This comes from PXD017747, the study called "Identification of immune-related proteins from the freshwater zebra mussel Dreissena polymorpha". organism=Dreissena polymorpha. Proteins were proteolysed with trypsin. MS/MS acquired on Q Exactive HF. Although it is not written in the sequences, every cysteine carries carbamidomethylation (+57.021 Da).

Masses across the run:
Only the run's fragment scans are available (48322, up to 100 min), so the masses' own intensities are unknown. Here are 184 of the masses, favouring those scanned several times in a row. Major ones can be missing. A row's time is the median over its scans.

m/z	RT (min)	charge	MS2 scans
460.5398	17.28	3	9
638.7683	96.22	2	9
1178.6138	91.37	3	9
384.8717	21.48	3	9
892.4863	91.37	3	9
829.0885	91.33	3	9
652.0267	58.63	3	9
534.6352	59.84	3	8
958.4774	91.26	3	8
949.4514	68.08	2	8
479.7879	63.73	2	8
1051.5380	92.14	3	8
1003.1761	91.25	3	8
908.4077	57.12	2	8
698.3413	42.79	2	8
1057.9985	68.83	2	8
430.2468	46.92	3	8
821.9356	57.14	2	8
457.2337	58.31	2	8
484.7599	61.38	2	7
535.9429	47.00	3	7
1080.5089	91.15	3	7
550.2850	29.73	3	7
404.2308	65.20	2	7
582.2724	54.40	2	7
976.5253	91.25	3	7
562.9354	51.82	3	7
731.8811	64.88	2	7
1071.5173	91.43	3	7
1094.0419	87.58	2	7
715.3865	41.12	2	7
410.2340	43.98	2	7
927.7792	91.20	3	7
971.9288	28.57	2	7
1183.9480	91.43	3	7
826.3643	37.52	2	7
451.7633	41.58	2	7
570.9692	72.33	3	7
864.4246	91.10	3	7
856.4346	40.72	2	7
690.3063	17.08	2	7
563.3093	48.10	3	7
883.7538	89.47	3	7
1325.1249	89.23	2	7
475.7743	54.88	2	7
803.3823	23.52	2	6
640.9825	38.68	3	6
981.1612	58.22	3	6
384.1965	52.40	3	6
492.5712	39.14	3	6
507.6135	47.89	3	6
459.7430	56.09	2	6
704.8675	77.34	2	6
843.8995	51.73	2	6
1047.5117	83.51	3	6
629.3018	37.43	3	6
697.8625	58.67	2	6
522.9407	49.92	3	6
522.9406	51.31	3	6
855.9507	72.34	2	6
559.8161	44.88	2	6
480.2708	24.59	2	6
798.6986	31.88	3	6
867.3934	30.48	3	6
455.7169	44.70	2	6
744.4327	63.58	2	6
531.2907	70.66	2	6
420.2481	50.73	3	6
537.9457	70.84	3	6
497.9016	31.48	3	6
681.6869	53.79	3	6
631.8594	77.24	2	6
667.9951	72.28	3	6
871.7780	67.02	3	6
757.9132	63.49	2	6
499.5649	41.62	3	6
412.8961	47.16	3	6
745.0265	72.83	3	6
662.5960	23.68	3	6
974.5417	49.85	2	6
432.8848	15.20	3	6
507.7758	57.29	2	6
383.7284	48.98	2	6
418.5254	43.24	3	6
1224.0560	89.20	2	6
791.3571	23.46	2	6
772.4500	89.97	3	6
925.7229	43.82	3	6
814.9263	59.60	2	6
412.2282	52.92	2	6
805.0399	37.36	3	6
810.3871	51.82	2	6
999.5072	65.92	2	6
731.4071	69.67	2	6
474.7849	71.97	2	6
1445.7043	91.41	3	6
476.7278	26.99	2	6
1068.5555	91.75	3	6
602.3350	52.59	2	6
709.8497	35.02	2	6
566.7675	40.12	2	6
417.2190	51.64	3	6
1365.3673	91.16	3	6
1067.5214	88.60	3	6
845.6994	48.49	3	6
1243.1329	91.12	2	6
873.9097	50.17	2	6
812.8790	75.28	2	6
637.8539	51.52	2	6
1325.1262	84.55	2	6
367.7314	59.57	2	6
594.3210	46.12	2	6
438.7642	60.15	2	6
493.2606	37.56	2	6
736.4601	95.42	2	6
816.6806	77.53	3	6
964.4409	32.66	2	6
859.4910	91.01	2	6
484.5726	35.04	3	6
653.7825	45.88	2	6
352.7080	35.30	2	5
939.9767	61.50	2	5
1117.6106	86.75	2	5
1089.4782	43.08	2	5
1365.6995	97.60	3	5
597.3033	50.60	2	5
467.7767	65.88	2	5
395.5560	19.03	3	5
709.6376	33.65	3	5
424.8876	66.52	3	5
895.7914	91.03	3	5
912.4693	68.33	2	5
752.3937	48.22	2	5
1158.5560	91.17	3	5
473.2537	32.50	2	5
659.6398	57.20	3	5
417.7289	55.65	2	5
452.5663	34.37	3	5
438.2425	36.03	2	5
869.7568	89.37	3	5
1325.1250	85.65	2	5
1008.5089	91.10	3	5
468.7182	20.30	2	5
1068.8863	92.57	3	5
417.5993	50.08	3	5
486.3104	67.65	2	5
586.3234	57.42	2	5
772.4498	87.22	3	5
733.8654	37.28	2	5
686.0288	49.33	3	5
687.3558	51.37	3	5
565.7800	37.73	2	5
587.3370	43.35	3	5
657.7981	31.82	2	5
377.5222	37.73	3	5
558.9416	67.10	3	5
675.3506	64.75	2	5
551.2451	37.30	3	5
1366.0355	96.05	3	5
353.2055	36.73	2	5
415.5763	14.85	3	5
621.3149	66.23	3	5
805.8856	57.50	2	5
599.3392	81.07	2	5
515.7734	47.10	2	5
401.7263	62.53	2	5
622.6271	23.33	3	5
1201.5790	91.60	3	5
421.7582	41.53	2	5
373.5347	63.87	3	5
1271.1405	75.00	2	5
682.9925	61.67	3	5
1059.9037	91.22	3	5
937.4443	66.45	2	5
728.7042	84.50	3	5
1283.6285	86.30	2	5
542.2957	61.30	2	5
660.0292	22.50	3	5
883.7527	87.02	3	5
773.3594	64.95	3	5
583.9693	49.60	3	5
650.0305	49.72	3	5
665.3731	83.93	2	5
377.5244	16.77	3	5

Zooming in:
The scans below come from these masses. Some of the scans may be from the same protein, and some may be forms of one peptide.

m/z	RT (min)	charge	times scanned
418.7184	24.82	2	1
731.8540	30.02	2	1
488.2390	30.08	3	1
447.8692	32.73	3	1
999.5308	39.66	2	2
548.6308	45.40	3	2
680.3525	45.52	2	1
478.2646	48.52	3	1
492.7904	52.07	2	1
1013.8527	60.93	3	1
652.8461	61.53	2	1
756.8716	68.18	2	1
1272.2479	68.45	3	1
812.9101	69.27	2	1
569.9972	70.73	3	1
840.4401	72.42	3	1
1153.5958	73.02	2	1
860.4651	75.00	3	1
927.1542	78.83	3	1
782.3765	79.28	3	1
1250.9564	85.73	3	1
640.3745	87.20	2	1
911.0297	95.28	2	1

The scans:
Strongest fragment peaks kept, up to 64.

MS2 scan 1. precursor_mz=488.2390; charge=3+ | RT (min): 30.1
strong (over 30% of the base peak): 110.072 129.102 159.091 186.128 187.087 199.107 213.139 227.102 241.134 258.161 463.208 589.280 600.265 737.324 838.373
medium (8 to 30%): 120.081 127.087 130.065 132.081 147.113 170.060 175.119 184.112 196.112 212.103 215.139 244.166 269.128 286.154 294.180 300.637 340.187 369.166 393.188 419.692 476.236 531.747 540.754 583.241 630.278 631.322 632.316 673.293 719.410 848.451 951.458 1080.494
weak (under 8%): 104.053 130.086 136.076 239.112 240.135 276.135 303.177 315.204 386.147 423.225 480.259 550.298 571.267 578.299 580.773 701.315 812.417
Putative peptide: WVPEITHHCQR [99%]
Protein: Small monomeric GTPase (DPMN_128980, A0A9D4H4Y2)
Ion assignments: immonium H = 110.072 | immonium W = 159.091 | y1 = 175.119 | internal PE-28 = 199.107 | internal IT = 215.139 | internal PE = 227.102 | internal TH = 239.112 | a2 = 258.161 | b2 = 286.154 | y4(2+) = 300.637 | y2 = 303.177 | internal PEI = 340.187 | y5(2+) = 369.166 | y9(3+) = 393.188 | y6(2+) = 419.692 | y3 = 463.208 | y7(2+) = 476.236 | y8-18(2+) = 531.747 | y8(2+) = 540.754 | b9(2+) = 580.773 | y4-17 = 583.241 | y9(2+) = 589.280 | y4 = 600.265 | y5 = 737.324 | y6 = 838.373 | y7 = 951.458 | y8 = 1080.494

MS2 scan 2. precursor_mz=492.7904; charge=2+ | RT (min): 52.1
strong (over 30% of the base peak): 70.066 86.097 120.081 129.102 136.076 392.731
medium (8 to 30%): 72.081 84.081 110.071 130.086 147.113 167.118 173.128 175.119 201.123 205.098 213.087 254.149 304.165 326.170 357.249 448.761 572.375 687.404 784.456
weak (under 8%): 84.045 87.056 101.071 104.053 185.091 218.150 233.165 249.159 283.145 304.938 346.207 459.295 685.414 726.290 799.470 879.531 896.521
Putative peptide: LSPDLLQAK [99%]
Protein: Calx-beta domain-containing protein (DPMN_033043, A0A9D4M330)
Ion assignments: immonium P = 70.066 | immonium Q-17 = 84.045 | immonium K-17 = 84.081 | immonium L/I = 86.097 | immonium Q = 101.071 | y1-18 = 129.102 | y1-17 = 130.086 | y1 = 147.113 | a2 = 173.128 | internal SP = 185.091 | b2 = 201.123 | internal PD = 213.087 | y2 = 218.150 | internal PDL = 326.170 | y3 = 346.207 | y7(2+) = 392.731 | y4 = 459.295 | y5 = 572.375 | y6 = 687.404 | y7 = 784.456

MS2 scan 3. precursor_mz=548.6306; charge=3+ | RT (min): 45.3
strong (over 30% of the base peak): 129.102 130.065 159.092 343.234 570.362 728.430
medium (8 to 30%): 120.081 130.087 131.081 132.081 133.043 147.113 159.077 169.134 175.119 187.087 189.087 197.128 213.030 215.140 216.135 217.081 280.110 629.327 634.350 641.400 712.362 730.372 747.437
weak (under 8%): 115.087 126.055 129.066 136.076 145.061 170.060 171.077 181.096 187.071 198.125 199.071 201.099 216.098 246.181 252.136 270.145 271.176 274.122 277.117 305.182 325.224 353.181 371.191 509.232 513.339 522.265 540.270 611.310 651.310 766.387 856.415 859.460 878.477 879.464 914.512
Putative peptide: not identified

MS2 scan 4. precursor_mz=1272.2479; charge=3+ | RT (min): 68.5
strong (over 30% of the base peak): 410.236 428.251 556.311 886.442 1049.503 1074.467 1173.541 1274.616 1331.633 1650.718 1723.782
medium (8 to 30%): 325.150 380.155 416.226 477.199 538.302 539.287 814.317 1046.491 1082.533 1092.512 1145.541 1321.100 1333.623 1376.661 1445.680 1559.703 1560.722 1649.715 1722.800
Putative peptide: VFICTGSDGHVPTYDPTGSVYN[Deamidated]NGPQYGCIQPSPK with an M+1 precursor [60%]; alternatively VFICTGSDGHVPTYDPTGSVYNN[Deamidated]GPQYGCIQPSPK with an M+1 precursor [20%]; alternatively VFICTGSDGHVPTYDPTGSVYNNGPQYGCIQPSPK with an M+2 precursor [10%]
Protein: Calx-beta domain-containing protein (DPMN_033043, A0A9D4M330)
Ion assignments (top candidate): y4-18 = 410.236 | y4 = 428.251 | internal PTYD = 477.199 | y5-18 = 538.302 | y5-17 = 539.287 | y5 = 556.311 | y8 = 886.442 | y9 = 1049.503 | b10 = 1074.467 | a11 = 1145.541 | b11 = 1173.541 | y11 = 1274.616 | y24(2+) = 1321.100 | y12 = 1331.633 | y13 = 1445.680 | y29-18(2+) = 1559.703 | y14 = 1560.722 | b15 = 1649.715 | b15 isotope = 1650.718 | y15 = 1723.782

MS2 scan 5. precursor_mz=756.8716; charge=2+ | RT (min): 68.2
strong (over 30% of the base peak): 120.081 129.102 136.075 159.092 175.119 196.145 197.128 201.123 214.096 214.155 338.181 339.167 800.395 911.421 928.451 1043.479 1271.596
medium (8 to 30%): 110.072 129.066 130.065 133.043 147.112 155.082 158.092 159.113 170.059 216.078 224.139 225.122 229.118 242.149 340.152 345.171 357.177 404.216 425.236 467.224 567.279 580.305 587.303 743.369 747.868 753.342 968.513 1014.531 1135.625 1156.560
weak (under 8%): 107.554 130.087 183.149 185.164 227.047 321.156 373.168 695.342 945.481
Putative peptide: QLDIDQGYLEYR [99%]
Protein: Calx-beta domain-containing protein (DPMN_033043, A0A9D4M330)
Ion assignments: immonium Y = 136.075 | y1-17 = 158.092 | y1 = 175.119 | internal LD-28 = 201.123 | a2 = 214.155 | b2-18 = 224.139 | b2-17 = 225.122 | internal LD = 229.118 | b2 = 242.149 | y2-17 = 321.156 | y2 = 338.181 | b3-18 = 339.167 | b3-17 = 340.152 | b3 = 357.177 | y3 = 467.224 | b5-18 = 567.279 | y4 = 580.305 | b6-18 = 695.342 | y5 = 743.369 | p-18(2+) = 747.868 | b7-17 = 753.342 | y6 = 800.395 | y7-17 = 911.421 | y7 = 928.451 | y8 = 1043.479 | y9 = 1156.560 | y10 = 1271.596

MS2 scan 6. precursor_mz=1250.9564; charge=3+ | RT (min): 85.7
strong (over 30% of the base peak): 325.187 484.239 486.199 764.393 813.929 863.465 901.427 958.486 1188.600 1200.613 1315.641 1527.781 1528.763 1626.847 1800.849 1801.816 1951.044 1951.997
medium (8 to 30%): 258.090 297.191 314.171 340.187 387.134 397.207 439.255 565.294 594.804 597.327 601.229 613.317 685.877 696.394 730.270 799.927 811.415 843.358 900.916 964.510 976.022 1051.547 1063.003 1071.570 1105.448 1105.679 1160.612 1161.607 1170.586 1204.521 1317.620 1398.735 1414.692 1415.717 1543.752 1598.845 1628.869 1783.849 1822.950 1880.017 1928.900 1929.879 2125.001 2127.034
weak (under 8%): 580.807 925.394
Putative peptide: ALELDALHTSHPIEVPVGAPCEVDEIFDVISYSK [99%]
Protein: Aminopeptidase (DPMN_188354, A0A9D4DQQ9)
Ion assignments: internal PC = 258.090 | b3 = 314.171 | internal PVGA = 325.187 | y6-17(2+) = 340.187 | internal PCE = 387.134 | y3 = 397.207 | internal PIEV = 439.255 | y4 = 484.239 | internal PCEV = 486.199 | b11(2+) = 594.804 | y5 = 597.327 | internal PCEVD = 601.229 | b6 = 613.317 | y6 = 696.394 | internal PCEVDE = 730.270 | b14(2+) = 764.393 | y7 = 811.415 | b15(2+) = 813.929 | b8 = 863.465 | y15(2+) = 900.916 | y8 = 958.486 | b9 = 964.510 | b19(2+) = 976.022 | b10 = 1051.547 | y19(2+) = 1063.003 | y9 = 1071.570 | a11 = 1160.612 | a11 isotope = 1161.607 | b11-18 = 1170.586 | b11 = 1188.600 | y10 = 1200.613 | y11 = 1315.641 | b13 = 1398.735 | y12 = 1414.692 | b14 = 1527.781 | y13 = 1543.752 | a15 = 1598.845 | b15 = 1626.847 | y32(2+) = 1783.849 | y15 = 1800.849 | b17 = 1822.950 | b18 = 1880.017 | y17 = 1928.900 | b19 = 1951.044 | y19 = 2125.001

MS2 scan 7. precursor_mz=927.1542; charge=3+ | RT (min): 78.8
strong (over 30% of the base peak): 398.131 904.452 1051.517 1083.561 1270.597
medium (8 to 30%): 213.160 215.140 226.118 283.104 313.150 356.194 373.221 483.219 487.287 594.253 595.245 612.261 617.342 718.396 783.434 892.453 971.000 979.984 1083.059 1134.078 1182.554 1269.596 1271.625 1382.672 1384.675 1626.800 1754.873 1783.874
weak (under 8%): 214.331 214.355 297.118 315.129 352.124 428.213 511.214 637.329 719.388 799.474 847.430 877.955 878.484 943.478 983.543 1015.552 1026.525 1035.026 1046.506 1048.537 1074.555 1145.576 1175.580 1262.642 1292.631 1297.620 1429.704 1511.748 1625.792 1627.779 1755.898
Putative peptide: VLEGQLAAITPGSLHFVDDVTEPSGVK [90%]
Protein: Calx-beta domain-containing protein (DPMN_033043, A0A9D4M330)
Ion assignments: b2 = 213.160 | y5 = 487.287 | b9-17 = 878.484 | y17(2+) = 892.453 | y20-17(2+) = 1026.525 | y20(2+) = 1035.026 | y10 = 1046.506 | y11 = 1145.576 | y12 = 1292.631 | y13 = 1429.704 | y17 = 1783.874

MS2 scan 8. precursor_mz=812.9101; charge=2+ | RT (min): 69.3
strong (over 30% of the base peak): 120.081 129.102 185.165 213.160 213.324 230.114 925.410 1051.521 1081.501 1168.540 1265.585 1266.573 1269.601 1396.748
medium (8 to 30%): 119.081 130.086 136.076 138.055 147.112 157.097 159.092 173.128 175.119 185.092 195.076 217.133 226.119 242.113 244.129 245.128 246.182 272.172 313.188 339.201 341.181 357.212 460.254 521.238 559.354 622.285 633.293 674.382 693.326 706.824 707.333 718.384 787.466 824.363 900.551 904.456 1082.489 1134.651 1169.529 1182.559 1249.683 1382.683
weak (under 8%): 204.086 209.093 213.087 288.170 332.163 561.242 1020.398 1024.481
Putative peptide: VIFPSGVTMATCDVK [99%]
Protein: Calx-beta domain-containing protein (DPMN_033043, A0A9D4M330)
Ion assignments: immonium F = 120.081 | y1-18 = 129.102 | y1-17 = 130.086 | y1 = 147.112 | internal GV = 157.097 | internal PS = 185.092 | a2 = 185.165 | b2 = 213.160 | internal FP-28 = 217.133 | internal PSG = 242.113 | internal FP = 245.128 | y2 = 246.182 | internal VTM = 332.163 | internal PSGV = 341.181 | y4 = 521.238 | y5 = 622.285 | y12(2+) = 633.293 | y6 = 693.326 | y13(2+) = 706.824 | y7 = 824.363 | y8 = 925.410 | y9 = 1024.481 | y10 = 1081.501 | y11 = 1168.540 | y12 = 1265.585
Further peaks fit a co-eluting peptide: DKLSMFGETPFPTR/2 at m/z 813.40, with y1 = 175.119 | b2 = 244.129 | b3 = 357.212 | y6 = 718.384 | y8 = 904.456 | y9 = 1051.521 | y10 = 1182.559 | y12 = 1382.683

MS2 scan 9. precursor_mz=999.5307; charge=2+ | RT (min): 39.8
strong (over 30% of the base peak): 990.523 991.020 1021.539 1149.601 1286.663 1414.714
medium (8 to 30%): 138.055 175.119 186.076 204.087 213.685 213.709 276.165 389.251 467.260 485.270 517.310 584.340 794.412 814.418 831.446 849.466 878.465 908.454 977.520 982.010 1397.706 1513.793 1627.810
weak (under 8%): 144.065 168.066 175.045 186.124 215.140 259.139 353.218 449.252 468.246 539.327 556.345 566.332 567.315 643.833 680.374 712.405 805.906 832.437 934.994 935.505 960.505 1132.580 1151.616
Putative peptide: unknown

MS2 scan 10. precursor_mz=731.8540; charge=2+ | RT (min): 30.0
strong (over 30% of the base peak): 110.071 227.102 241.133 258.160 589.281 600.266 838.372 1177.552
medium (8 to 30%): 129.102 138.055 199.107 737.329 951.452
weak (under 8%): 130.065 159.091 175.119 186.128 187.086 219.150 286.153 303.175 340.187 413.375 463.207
The same neutral mass as scan 1, in a different charge state and at about the same time. The peaks in common include that scan's y1, y2, y3, y4, y5, y6, y7 and y9(2+).
Putative peptide: WVPEITHHCQR [99%]
Protein: Small monomeric GTPase (DPMN_128980, A0A9D4H4Y2)
Ion assignments: immonium H = 110.071 | immonium W = 159.091 | y1 = 175.119 | internal PE-28 = 199.107 | internal PE = 227.102 | a2 = 258.160 | b2 = 286.153 | y2 = 303.175 | internal PEI = 340.187 | y3 = 463.207 | y9(2+) = 589.281 | y4 = 600.266 | y5 = 737.329 | y6 = 838.372 | y7 = 951.452 | y9 = 1177.552

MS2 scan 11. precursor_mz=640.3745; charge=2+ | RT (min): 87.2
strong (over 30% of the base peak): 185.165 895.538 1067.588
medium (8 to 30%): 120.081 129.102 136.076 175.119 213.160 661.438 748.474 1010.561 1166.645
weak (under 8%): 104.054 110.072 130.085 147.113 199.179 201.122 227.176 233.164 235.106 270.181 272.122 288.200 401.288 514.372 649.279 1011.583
Putative peptide: LVGDFSFLLIR [99%]
Protein: Cadherin domain-containing protein (DPMN_104352, A0A9D4H7K9)
Ion assignments: immonium F = 120.081 | y1 = 175.119 | a2 = 185.165 | internal LL-28 = 199.179 | b2 = 213.160 | internal LL = 227.176 | internal FS = 235.106 | b3 = 270.181 | internal VGD = 272.122 | y2 = 288.200 | y3 = 401.288 | y4 = 514.372 | y5 = 661.438 | y6 = 748.474 | y7 = 895.538 | y8 = 1010.561 | y9 = 1067.588 | y10 = 1166.645

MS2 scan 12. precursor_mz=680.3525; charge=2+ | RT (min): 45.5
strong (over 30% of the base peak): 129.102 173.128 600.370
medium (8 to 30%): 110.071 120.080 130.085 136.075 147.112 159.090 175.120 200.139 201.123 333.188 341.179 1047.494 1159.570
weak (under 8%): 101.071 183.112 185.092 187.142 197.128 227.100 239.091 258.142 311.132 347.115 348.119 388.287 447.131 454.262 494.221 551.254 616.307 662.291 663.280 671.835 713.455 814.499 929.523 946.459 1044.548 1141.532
Putative peptide: SIDDDTLPDKLK [99%]
Protein: Calx-beta domain-containing protein (DPMN_033043, A0A9D4M330)
Ion assignments: y1-18 = 129.102 | y1-17 = 130.085 | y1 = 147.112 | a2 = 173.128 | b2-18 = 183.112 | b2 = 201.123 | internal PDK = 341.179 | y3 = 388.287 | internal DDDT = 447.131 | internal LPDK = 454.262 | y5 = 600.370 | p-17(2+) = 671.835 | y6 = 713.455 | y7 = 814.499 | y8 = 929.523 | y9 = 1044.548 | y10 = 1159.570

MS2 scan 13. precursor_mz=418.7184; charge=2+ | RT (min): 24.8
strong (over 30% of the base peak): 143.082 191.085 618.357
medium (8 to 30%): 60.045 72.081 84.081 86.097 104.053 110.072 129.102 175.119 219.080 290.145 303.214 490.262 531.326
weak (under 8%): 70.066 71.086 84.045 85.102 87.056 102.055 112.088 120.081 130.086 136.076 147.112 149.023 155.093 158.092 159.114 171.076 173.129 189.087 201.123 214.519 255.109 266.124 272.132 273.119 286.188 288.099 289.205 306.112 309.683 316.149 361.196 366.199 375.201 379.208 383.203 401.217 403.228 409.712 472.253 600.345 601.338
Putative peptide: SMSLDKR [75%]
Protein: Uncharacterized protein (DPMN_045508, A0A9D4HXF3), if the peptide is right
Ion assignments: a1 = 60.045 | immonium K-17 = 84.081 | immonium L/I = 86.097 | immonium M = 104.053 | immonium R-17 = 112.088 | y1-17 = 158.092 | internal SL-28 = 173.129 | y1 = 175.119 | a2 = 191.085 | internal SL = 201.123 | b2 = 219.080 | y2-17 = 286.188 | b3-18 = 288.099 | y2 = 303.214 | b3 = 306.112 | y5(2+) = 309.683 | internal SLD = 316.149 | y6-18(2+) = 366.199 | y6(2+) = 375.201 | y3-17 = 401.217 | p-18(2+) = 409.712 | y4 = 531.326 | y5-18 = 600.345 | y5 = 618.357

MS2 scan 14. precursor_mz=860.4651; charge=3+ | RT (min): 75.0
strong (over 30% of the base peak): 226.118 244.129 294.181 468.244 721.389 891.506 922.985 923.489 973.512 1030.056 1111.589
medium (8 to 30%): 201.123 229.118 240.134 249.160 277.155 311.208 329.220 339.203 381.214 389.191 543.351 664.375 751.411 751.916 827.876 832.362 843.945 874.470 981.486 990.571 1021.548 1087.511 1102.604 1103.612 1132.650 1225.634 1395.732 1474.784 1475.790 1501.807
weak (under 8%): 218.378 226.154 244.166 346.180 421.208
Putative peptide: VGSLYLTSAGQPRPVSMLGPVSSFK with an M+1 precursor [99%]
Protein: Calx-beta domain-containing protein (DPMN_033043, A0A9D4M330)
Ion assignments: internal SL = 201.123 | b3-18 = 226.118 | b3 = 244.129 | y2-17 = 277.155 | y2 = 294.181 | b4-18 = 339.203 | y3 = 381.214 | internal GSLY = 421.208 | y4 = 468.244 | y6 = 664.375 | y7 = 721.389 | y14(2+) = 751.411 | y14(2+) isotope = 751.916 | y16(2+) = 843.945 | b9-18 = 874.470 | y18(2+) = 922.985 | y18(2+) isotope = 923.489 | y19(2+) = 973.512 | y20-17(2+) = 1021.548 | y20(2+) = 1030.056 | y21(2+) = 1111.589 | y14 = 1501.807

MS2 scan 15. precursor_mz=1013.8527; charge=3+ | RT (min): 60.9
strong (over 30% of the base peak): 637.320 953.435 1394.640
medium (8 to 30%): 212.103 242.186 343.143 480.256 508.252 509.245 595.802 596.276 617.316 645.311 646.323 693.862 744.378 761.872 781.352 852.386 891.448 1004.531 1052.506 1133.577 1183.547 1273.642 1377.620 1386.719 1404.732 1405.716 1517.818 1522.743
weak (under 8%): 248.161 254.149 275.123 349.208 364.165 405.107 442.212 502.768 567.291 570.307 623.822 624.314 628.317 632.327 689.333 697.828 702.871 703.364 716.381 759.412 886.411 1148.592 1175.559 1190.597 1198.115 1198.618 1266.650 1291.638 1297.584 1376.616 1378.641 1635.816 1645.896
Putative peptide: CALVVSAAFCVLIGPYQWLKGSTIDDR [60%]
Protein: Uncharacterized protein (DPMN_007197, A0A9D4RY63), if the peptide is right
Ion assignments: y9(2+) = 502.768 | y10(2+) = 595.802 | y8 = 891.448 | y9 = 1004.531 | y18-17(2+) = 1052.506 | y10 = 1190.597 | b12-18 = 1273.642 | b12 = 1291.638 | b13-18 = 1386.719 | b13 = 1404.732 | y14 = 1635.816

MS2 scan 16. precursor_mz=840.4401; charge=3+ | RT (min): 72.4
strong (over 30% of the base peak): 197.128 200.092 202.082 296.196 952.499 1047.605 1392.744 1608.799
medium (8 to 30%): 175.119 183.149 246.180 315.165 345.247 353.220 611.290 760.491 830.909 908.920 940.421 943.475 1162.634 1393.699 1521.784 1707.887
Putative peptide: VALSNMPVVSETEDTADSSLKVVK [90%]
Protein: Aminopeptidase (DPMN_188354, A0A9D4DQQ9)
Ion assignments: internal PV = 197.128 | internal SN = 202.082 | y2 = 246.180 | internal PVV = 296.196 | internal LSN = 315.165 | y3 = 345.247 | b4-18 = 353.220 | y7 = 760.491 | y18-18(2+) = 943.475 | y18(2+) = 952.499 | y10 = 1047.605 | y11 = 1162.634 | y13 = 1392.744 | y14 = 1521.784 | y15 = 1608.799 | y16 = 1707.887

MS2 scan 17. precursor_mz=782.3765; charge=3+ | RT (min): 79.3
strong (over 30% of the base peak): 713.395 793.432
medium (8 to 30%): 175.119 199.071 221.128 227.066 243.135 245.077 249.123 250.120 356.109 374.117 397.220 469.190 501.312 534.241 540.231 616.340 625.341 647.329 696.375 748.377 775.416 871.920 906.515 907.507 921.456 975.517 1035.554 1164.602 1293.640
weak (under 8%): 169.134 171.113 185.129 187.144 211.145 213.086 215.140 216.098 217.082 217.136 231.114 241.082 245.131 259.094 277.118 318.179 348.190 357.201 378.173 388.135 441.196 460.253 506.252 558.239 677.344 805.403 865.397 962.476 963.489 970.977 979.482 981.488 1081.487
Putative peptide: EDELAVFTFEEELPAGNGHLK [90%]
Protein: Aminopeptidase (DPMN_188354, A0A9D4DQQ9)
Ion assignments: internal AV = 171.113 | internal LA = 185.129 | internal LP = 211.145 | internal EL-28 = 215.140 | a2 = 217.082 | internal FT-28 = 221.128 | b2-18 = 227.066 | internal FT-18 = 231.114 | internal EE-18 = 241.082 | internal EL = 243.135 | b2 = 245.077 | internal FT = 249.123 | internal EE = 259.094 | internal FE = 277.118 | internal AVF = 318.179 | internal VFT = 348.190 | b3-18 = 356.109 | b3 = 374.117 | internal EEE = 388.135 | y8(2+) = 397.220 | b4-18 = 469.190 | internal PAGNGH = 534.241 | b5-18 = 540.231 | b5 = 558.239 | y6 = 625.341 | y12(2+) = 647.329 | y7 = 696.375 | y8 = 793.432 | y9 = 906.515 | y17-17(2+) = 921.456 | y10 = 1035.554 | y11 = 1164.602 | y12 = 1293.640

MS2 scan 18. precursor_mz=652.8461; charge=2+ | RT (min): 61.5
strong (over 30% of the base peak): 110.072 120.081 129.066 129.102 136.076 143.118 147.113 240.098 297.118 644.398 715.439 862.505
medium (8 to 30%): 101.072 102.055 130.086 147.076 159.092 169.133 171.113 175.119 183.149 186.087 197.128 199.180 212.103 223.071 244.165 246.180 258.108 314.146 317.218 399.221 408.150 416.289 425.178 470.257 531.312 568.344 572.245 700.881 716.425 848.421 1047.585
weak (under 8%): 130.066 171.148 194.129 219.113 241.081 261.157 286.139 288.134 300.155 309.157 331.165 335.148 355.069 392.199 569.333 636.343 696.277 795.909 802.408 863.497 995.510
Putative peptide: EQGQFALDVAVK [99%]
Protein: Aminopeptidase (DPMN_188354, A0A9D4DQQ9)
Ion assignments: immonium Q = 101.072 | a1 = 102.055 | immonium F = 120.081 | y1-18 = 129.102 | y1-17 = 130.086 | internal VA-28 = 143.118 | y1 = 147.113 | internal VA = 171.113 | internal QG = 186.087 | internal FA = 219.113 | b2-18 = 240.098 | b2-17 = 241.081 | y2 = 246.180 | b2 = 258.108 | internal DVA = 286.139 | b3-18 = 297.118 | internal ALD = 300.155 | internal QGQ = 314.146 | y3 = 317.218 | internal ALDV = 399.221 | y4 = 416.289 | b4-18 = 425.178 | y5 = 531.312 | b5-18 = 572.245 | y6 = 644.398 | y7 = 715.439 | y8 = 862.505 | y10 = 1047.585

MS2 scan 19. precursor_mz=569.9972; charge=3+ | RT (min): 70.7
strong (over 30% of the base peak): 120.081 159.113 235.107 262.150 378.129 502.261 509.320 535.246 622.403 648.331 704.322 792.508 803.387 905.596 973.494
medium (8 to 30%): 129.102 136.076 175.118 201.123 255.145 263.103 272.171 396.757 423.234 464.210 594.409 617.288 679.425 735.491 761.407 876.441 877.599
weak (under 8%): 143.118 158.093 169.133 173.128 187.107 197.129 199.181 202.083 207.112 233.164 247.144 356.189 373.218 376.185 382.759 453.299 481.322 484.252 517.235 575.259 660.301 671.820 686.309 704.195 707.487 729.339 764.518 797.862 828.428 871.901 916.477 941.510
Putative peptide: GRVPVILGLVSDETPR [99%]
Protein: Calx-beta domain-containing protein (DPMN_033043, A0A9D4M330)
Ion assignments: y1-17 = 158.093 | internal VS-28 = 159.113 | internal VP-28 = 169.133 | y1 = 175.118 | internal VS = 187.107 | internal VP = 197.129 | y2-17 = 255.145 | y2 = 272.171 | y3-17 = 356.189 | y3 = 373.218 | b8(2+) = 396.757 | b9(2+) = 453.299 | a5 = 481.322 | y4-18 = 484.252 | y4 = 502.261 | b5 = 509.320 | a6 = 594.409 | y5 = 617.288 | b6 = 622.403 | y6-18 = 686.309 | y6 = 704.322 | a7 = 707.487 | b7 = 735.491 | a8 = 764.518 | b8 = 792.508 | y7 = 803.387 | a9 = 877.599 | b9 = 905.596 | y8 = 916.477 | y9 = 973.494

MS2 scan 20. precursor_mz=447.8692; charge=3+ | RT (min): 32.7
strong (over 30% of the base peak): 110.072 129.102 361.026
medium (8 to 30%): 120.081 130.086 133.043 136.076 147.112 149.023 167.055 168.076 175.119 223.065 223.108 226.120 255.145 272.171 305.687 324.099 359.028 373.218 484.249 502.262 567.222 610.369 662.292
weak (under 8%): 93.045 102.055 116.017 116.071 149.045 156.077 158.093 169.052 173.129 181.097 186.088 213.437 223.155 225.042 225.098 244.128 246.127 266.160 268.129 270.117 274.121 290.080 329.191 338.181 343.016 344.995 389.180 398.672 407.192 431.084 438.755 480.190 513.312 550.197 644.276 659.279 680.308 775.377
Putative peptide: DKYCLCETPR [99%]
Protein: Uncharacterized protein (DPMN_124594, A0A9D4GTP5)
Ion assignments: immonium E = 102.055 | immonium C(cam) = 133.043 | immonium Y = 136.076 | y1-17 = 158.093 | y1 = 175.119 | b2-18 = 226.120 | b2 = 244.128 | y2-17 = 255.145 | y2 = 272.171 | y3 = 373.218 | b3-18 = 389.180 | b3 = 407.192 | y4-18 = 484.249 | y4 = 502.262 | b4-17 = 550.197 | b4 = 567.222 | y5-18 = 644.276 | y5 = 662.292 | b5 = 680.308 | y6 = 775.377

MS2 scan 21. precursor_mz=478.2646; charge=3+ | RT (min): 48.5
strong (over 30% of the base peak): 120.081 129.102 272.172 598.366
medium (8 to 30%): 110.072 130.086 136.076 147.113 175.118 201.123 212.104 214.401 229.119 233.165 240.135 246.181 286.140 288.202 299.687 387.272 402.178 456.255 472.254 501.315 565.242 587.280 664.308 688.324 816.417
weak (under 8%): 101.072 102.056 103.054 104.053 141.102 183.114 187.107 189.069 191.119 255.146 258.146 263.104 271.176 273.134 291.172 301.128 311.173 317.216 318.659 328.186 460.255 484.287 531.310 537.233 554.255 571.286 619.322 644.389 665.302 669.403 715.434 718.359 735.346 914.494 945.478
Relative to scan 18, the neutral mass is about 128.09 Da heavier. Shared peaks include scan 18's y1, y2, y3, y5, y6 and y7.
Putative peptide: KEQGQFALDVAVK [99%]
Protein: Aminopeptidase (DPMN_188354, A0A9D4DQQ9)
Ion assignments: immonium Q = 101.072 | immonium E = 102.056 | immonium F = 120.081 | y1-18 = 129.102 | y1-17 = 130.086 | y1 = 147.113 | b2-18 = 240.135 | y2 = 246.181 | b2 = 258.146 | b5(2+) = 286.140 | y3 = 317.216 | internal LDV = 328.186 | internal QFAL = 460.255 | p-18(3+) = 472.254 | y5 = 531.310 | b5-17 = 554.255 | b5 = 571.286 | y6 = 644.389 | y7 = 715.434 | b6 = 718.359

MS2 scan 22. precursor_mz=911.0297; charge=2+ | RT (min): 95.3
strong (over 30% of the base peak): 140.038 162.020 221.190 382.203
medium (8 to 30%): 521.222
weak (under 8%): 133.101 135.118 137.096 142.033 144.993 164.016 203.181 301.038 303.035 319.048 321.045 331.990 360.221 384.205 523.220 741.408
Putative peptide: none found

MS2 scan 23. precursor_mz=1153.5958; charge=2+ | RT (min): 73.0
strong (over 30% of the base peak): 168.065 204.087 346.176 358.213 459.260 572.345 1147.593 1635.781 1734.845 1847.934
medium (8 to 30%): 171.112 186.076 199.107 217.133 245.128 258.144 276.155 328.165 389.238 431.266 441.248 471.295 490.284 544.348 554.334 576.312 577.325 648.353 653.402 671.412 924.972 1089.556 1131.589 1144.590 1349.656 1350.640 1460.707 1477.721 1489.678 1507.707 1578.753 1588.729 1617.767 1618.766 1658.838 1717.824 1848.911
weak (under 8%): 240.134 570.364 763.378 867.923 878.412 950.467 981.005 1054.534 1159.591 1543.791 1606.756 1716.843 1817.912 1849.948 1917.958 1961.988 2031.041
Putative peptide: TPFLLVGTQSDLRDDASTIEK [99%]
Protein: Small monomeric GTPase (DPMN_128980, A0A9D4H4Y2)
Ion assignments: a2 = 171.112 | b2 = 199.107 | internal PF-28 = 217.133 | internal PF = 245.128 | y2-18 = 258.144 | y2 = 276.155 | b3-18 = 328.165 | b3 = 346.176 | internal PFL = 358.213 | y3 = 389.238 | a4 = 431.266 | b4-18 = 441.248 | b4 = 459.260 | internal PFLL = 471.295 | y4 = 490.284 | a5 = 544.348 | b5-18 = 554.334 | internal PFLLV = 570.364 | b5 = 572.345 | y5 = 577.325 | y6 = 648.353 | b6-18 = 653.402 | b6 = 671.412 | y7 = 763.378 | y16(2+) = 867.923 | y8 = 878.412 | b18-18(2+) = 950.467 | y18(2+) = 981.005 | y19(2+) = 1054.534 | p-18(2+) = 1144.590 | y10 = 1147.593 | b11 = 1159.591 | y12 = 1349.656 | y13 = 1477.721 | b14 = 1543.791 | y14 = 1578.753 | y15-18 = 1617.767 | y15-17 = 1618.766 | y15 = 1635.781 | b15 = 1658.838 | y16-18 = 1716.843 | y16-17 = 1717.824 | y16 = 1734.845 | y17 = 1847.934 | b18 = 1917.958 | b19 = 2031.041

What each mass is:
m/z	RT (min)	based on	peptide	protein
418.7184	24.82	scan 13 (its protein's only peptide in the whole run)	SMSLDKR (uncertain)	Uncharacterized protein (A0A9D4HXF3), if the peptide is right (rests on one peptide)
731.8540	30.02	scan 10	WVPEITHHCQR	Small monomeric GTPase (A0A9D4H4Y2)
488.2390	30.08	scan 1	WVPEITHHCQR	Small monomeric GTPase (A0A9D4H4Y2)
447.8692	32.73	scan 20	DKYCLCETPR	Uncharacterized protein (A0A9D4GTP5)
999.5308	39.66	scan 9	unassigned	-
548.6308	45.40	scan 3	unassigned	-
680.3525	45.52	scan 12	SIDDDTLPDKLK	Calx-beta domain-containing protein (A0A9D4M330)
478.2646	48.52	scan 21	KEQGQFALDVAVK	Aminopeptidase (A0A9D4DQQ9)
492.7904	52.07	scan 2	LSPDLLQAK	Calx-beta domain-containing protein (A0A9D4M330)
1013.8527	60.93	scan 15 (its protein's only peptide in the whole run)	CALVVSAAFCVLIGPYQWLKGSTIDDR (uncertain)	Uncharacterized protein (A0A9D4RY63), if the peptide is right (rests on one peptide)
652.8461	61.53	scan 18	EQGQFALDVAVK	Aminopeptidase (A0A9D4DQQ9)
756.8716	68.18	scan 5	QLDIDQGYLEYR	Calx-beta domain-containing protein (A0A9D4M330)
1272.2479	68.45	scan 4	VFICTGSDGHVPTYDPTGSVYN[Deamidated]NGPQYGCIQPSPK with an M+1 precursor (uncertain)	Calx-beta domain-containing protein (A0A9D4M330)
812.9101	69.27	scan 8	VIFPSGVTMATCDVK	Calx-beta domain-containing protein (A0A9D4M330)
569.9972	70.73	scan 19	GRVPVILGLVSDETPR	Calx-beta domain-containing protein (A0A9D4M330)
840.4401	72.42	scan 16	VALSNMPVVSETEDTADSSLKVVK	Aminopeptidase (A0A9D4DQQ9)
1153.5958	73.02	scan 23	TPFLLVGTQSDLRDDASTIEK	Small monomeric GTPase (A0A9D4H4Y2)
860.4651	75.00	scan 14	VGSLYLTSAGQPRPVSMLGPVSSFK with an M+1 precursor	Calx-beta domain-containing protein (A0A9D4M330)
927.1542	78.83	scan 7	VLEGQLAAITPGSLHFVDDVTEPSGVK	Calx-beta domain-containing protein (A0A9D4M330)
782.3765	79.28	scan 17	EDELAVFTFEEELPAGNGHLK	Aminopeptidase (A0A9D4DQQ9)
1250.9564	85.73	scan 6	ALELDALHTSHPIEVPVGAPCEVDEIFDVISYSK	Aminopeptidase (A0A9D4DQQ9)
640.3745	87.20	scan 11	LVGDFSFLLIR	Cadherin domain-containing protein (A0A9D4H7K9)
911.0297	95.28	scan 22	unassigned	-

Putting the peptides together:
- Scans 1, 10 and 23: 2 peptides of Small monomeric GTPase (DPMN_128980, A0A9D4H4Y2). These scans cover residues 191-222 of its 414 residues.
- Scans 2, 4, 5, 7, 8, 12, 14 and 19: 8 peptides of Calx-beta domain-containing protein (DPMN_033043, A0A9D4M330). These scans cover residues 294-302, 429-455, 1001-1016, 1060-1096, 1408-1419, 1679-1693 and 2652-2686 of its 2932 residues.
- Scans 6, 16, 17, 18 and 21: 5 peptides of Aminopeptidase (DPMN_188354, A0A9D4DQQ9). These scans cover residues 164-184, 250-273, 314-326 and 446-479 of its 757 residues.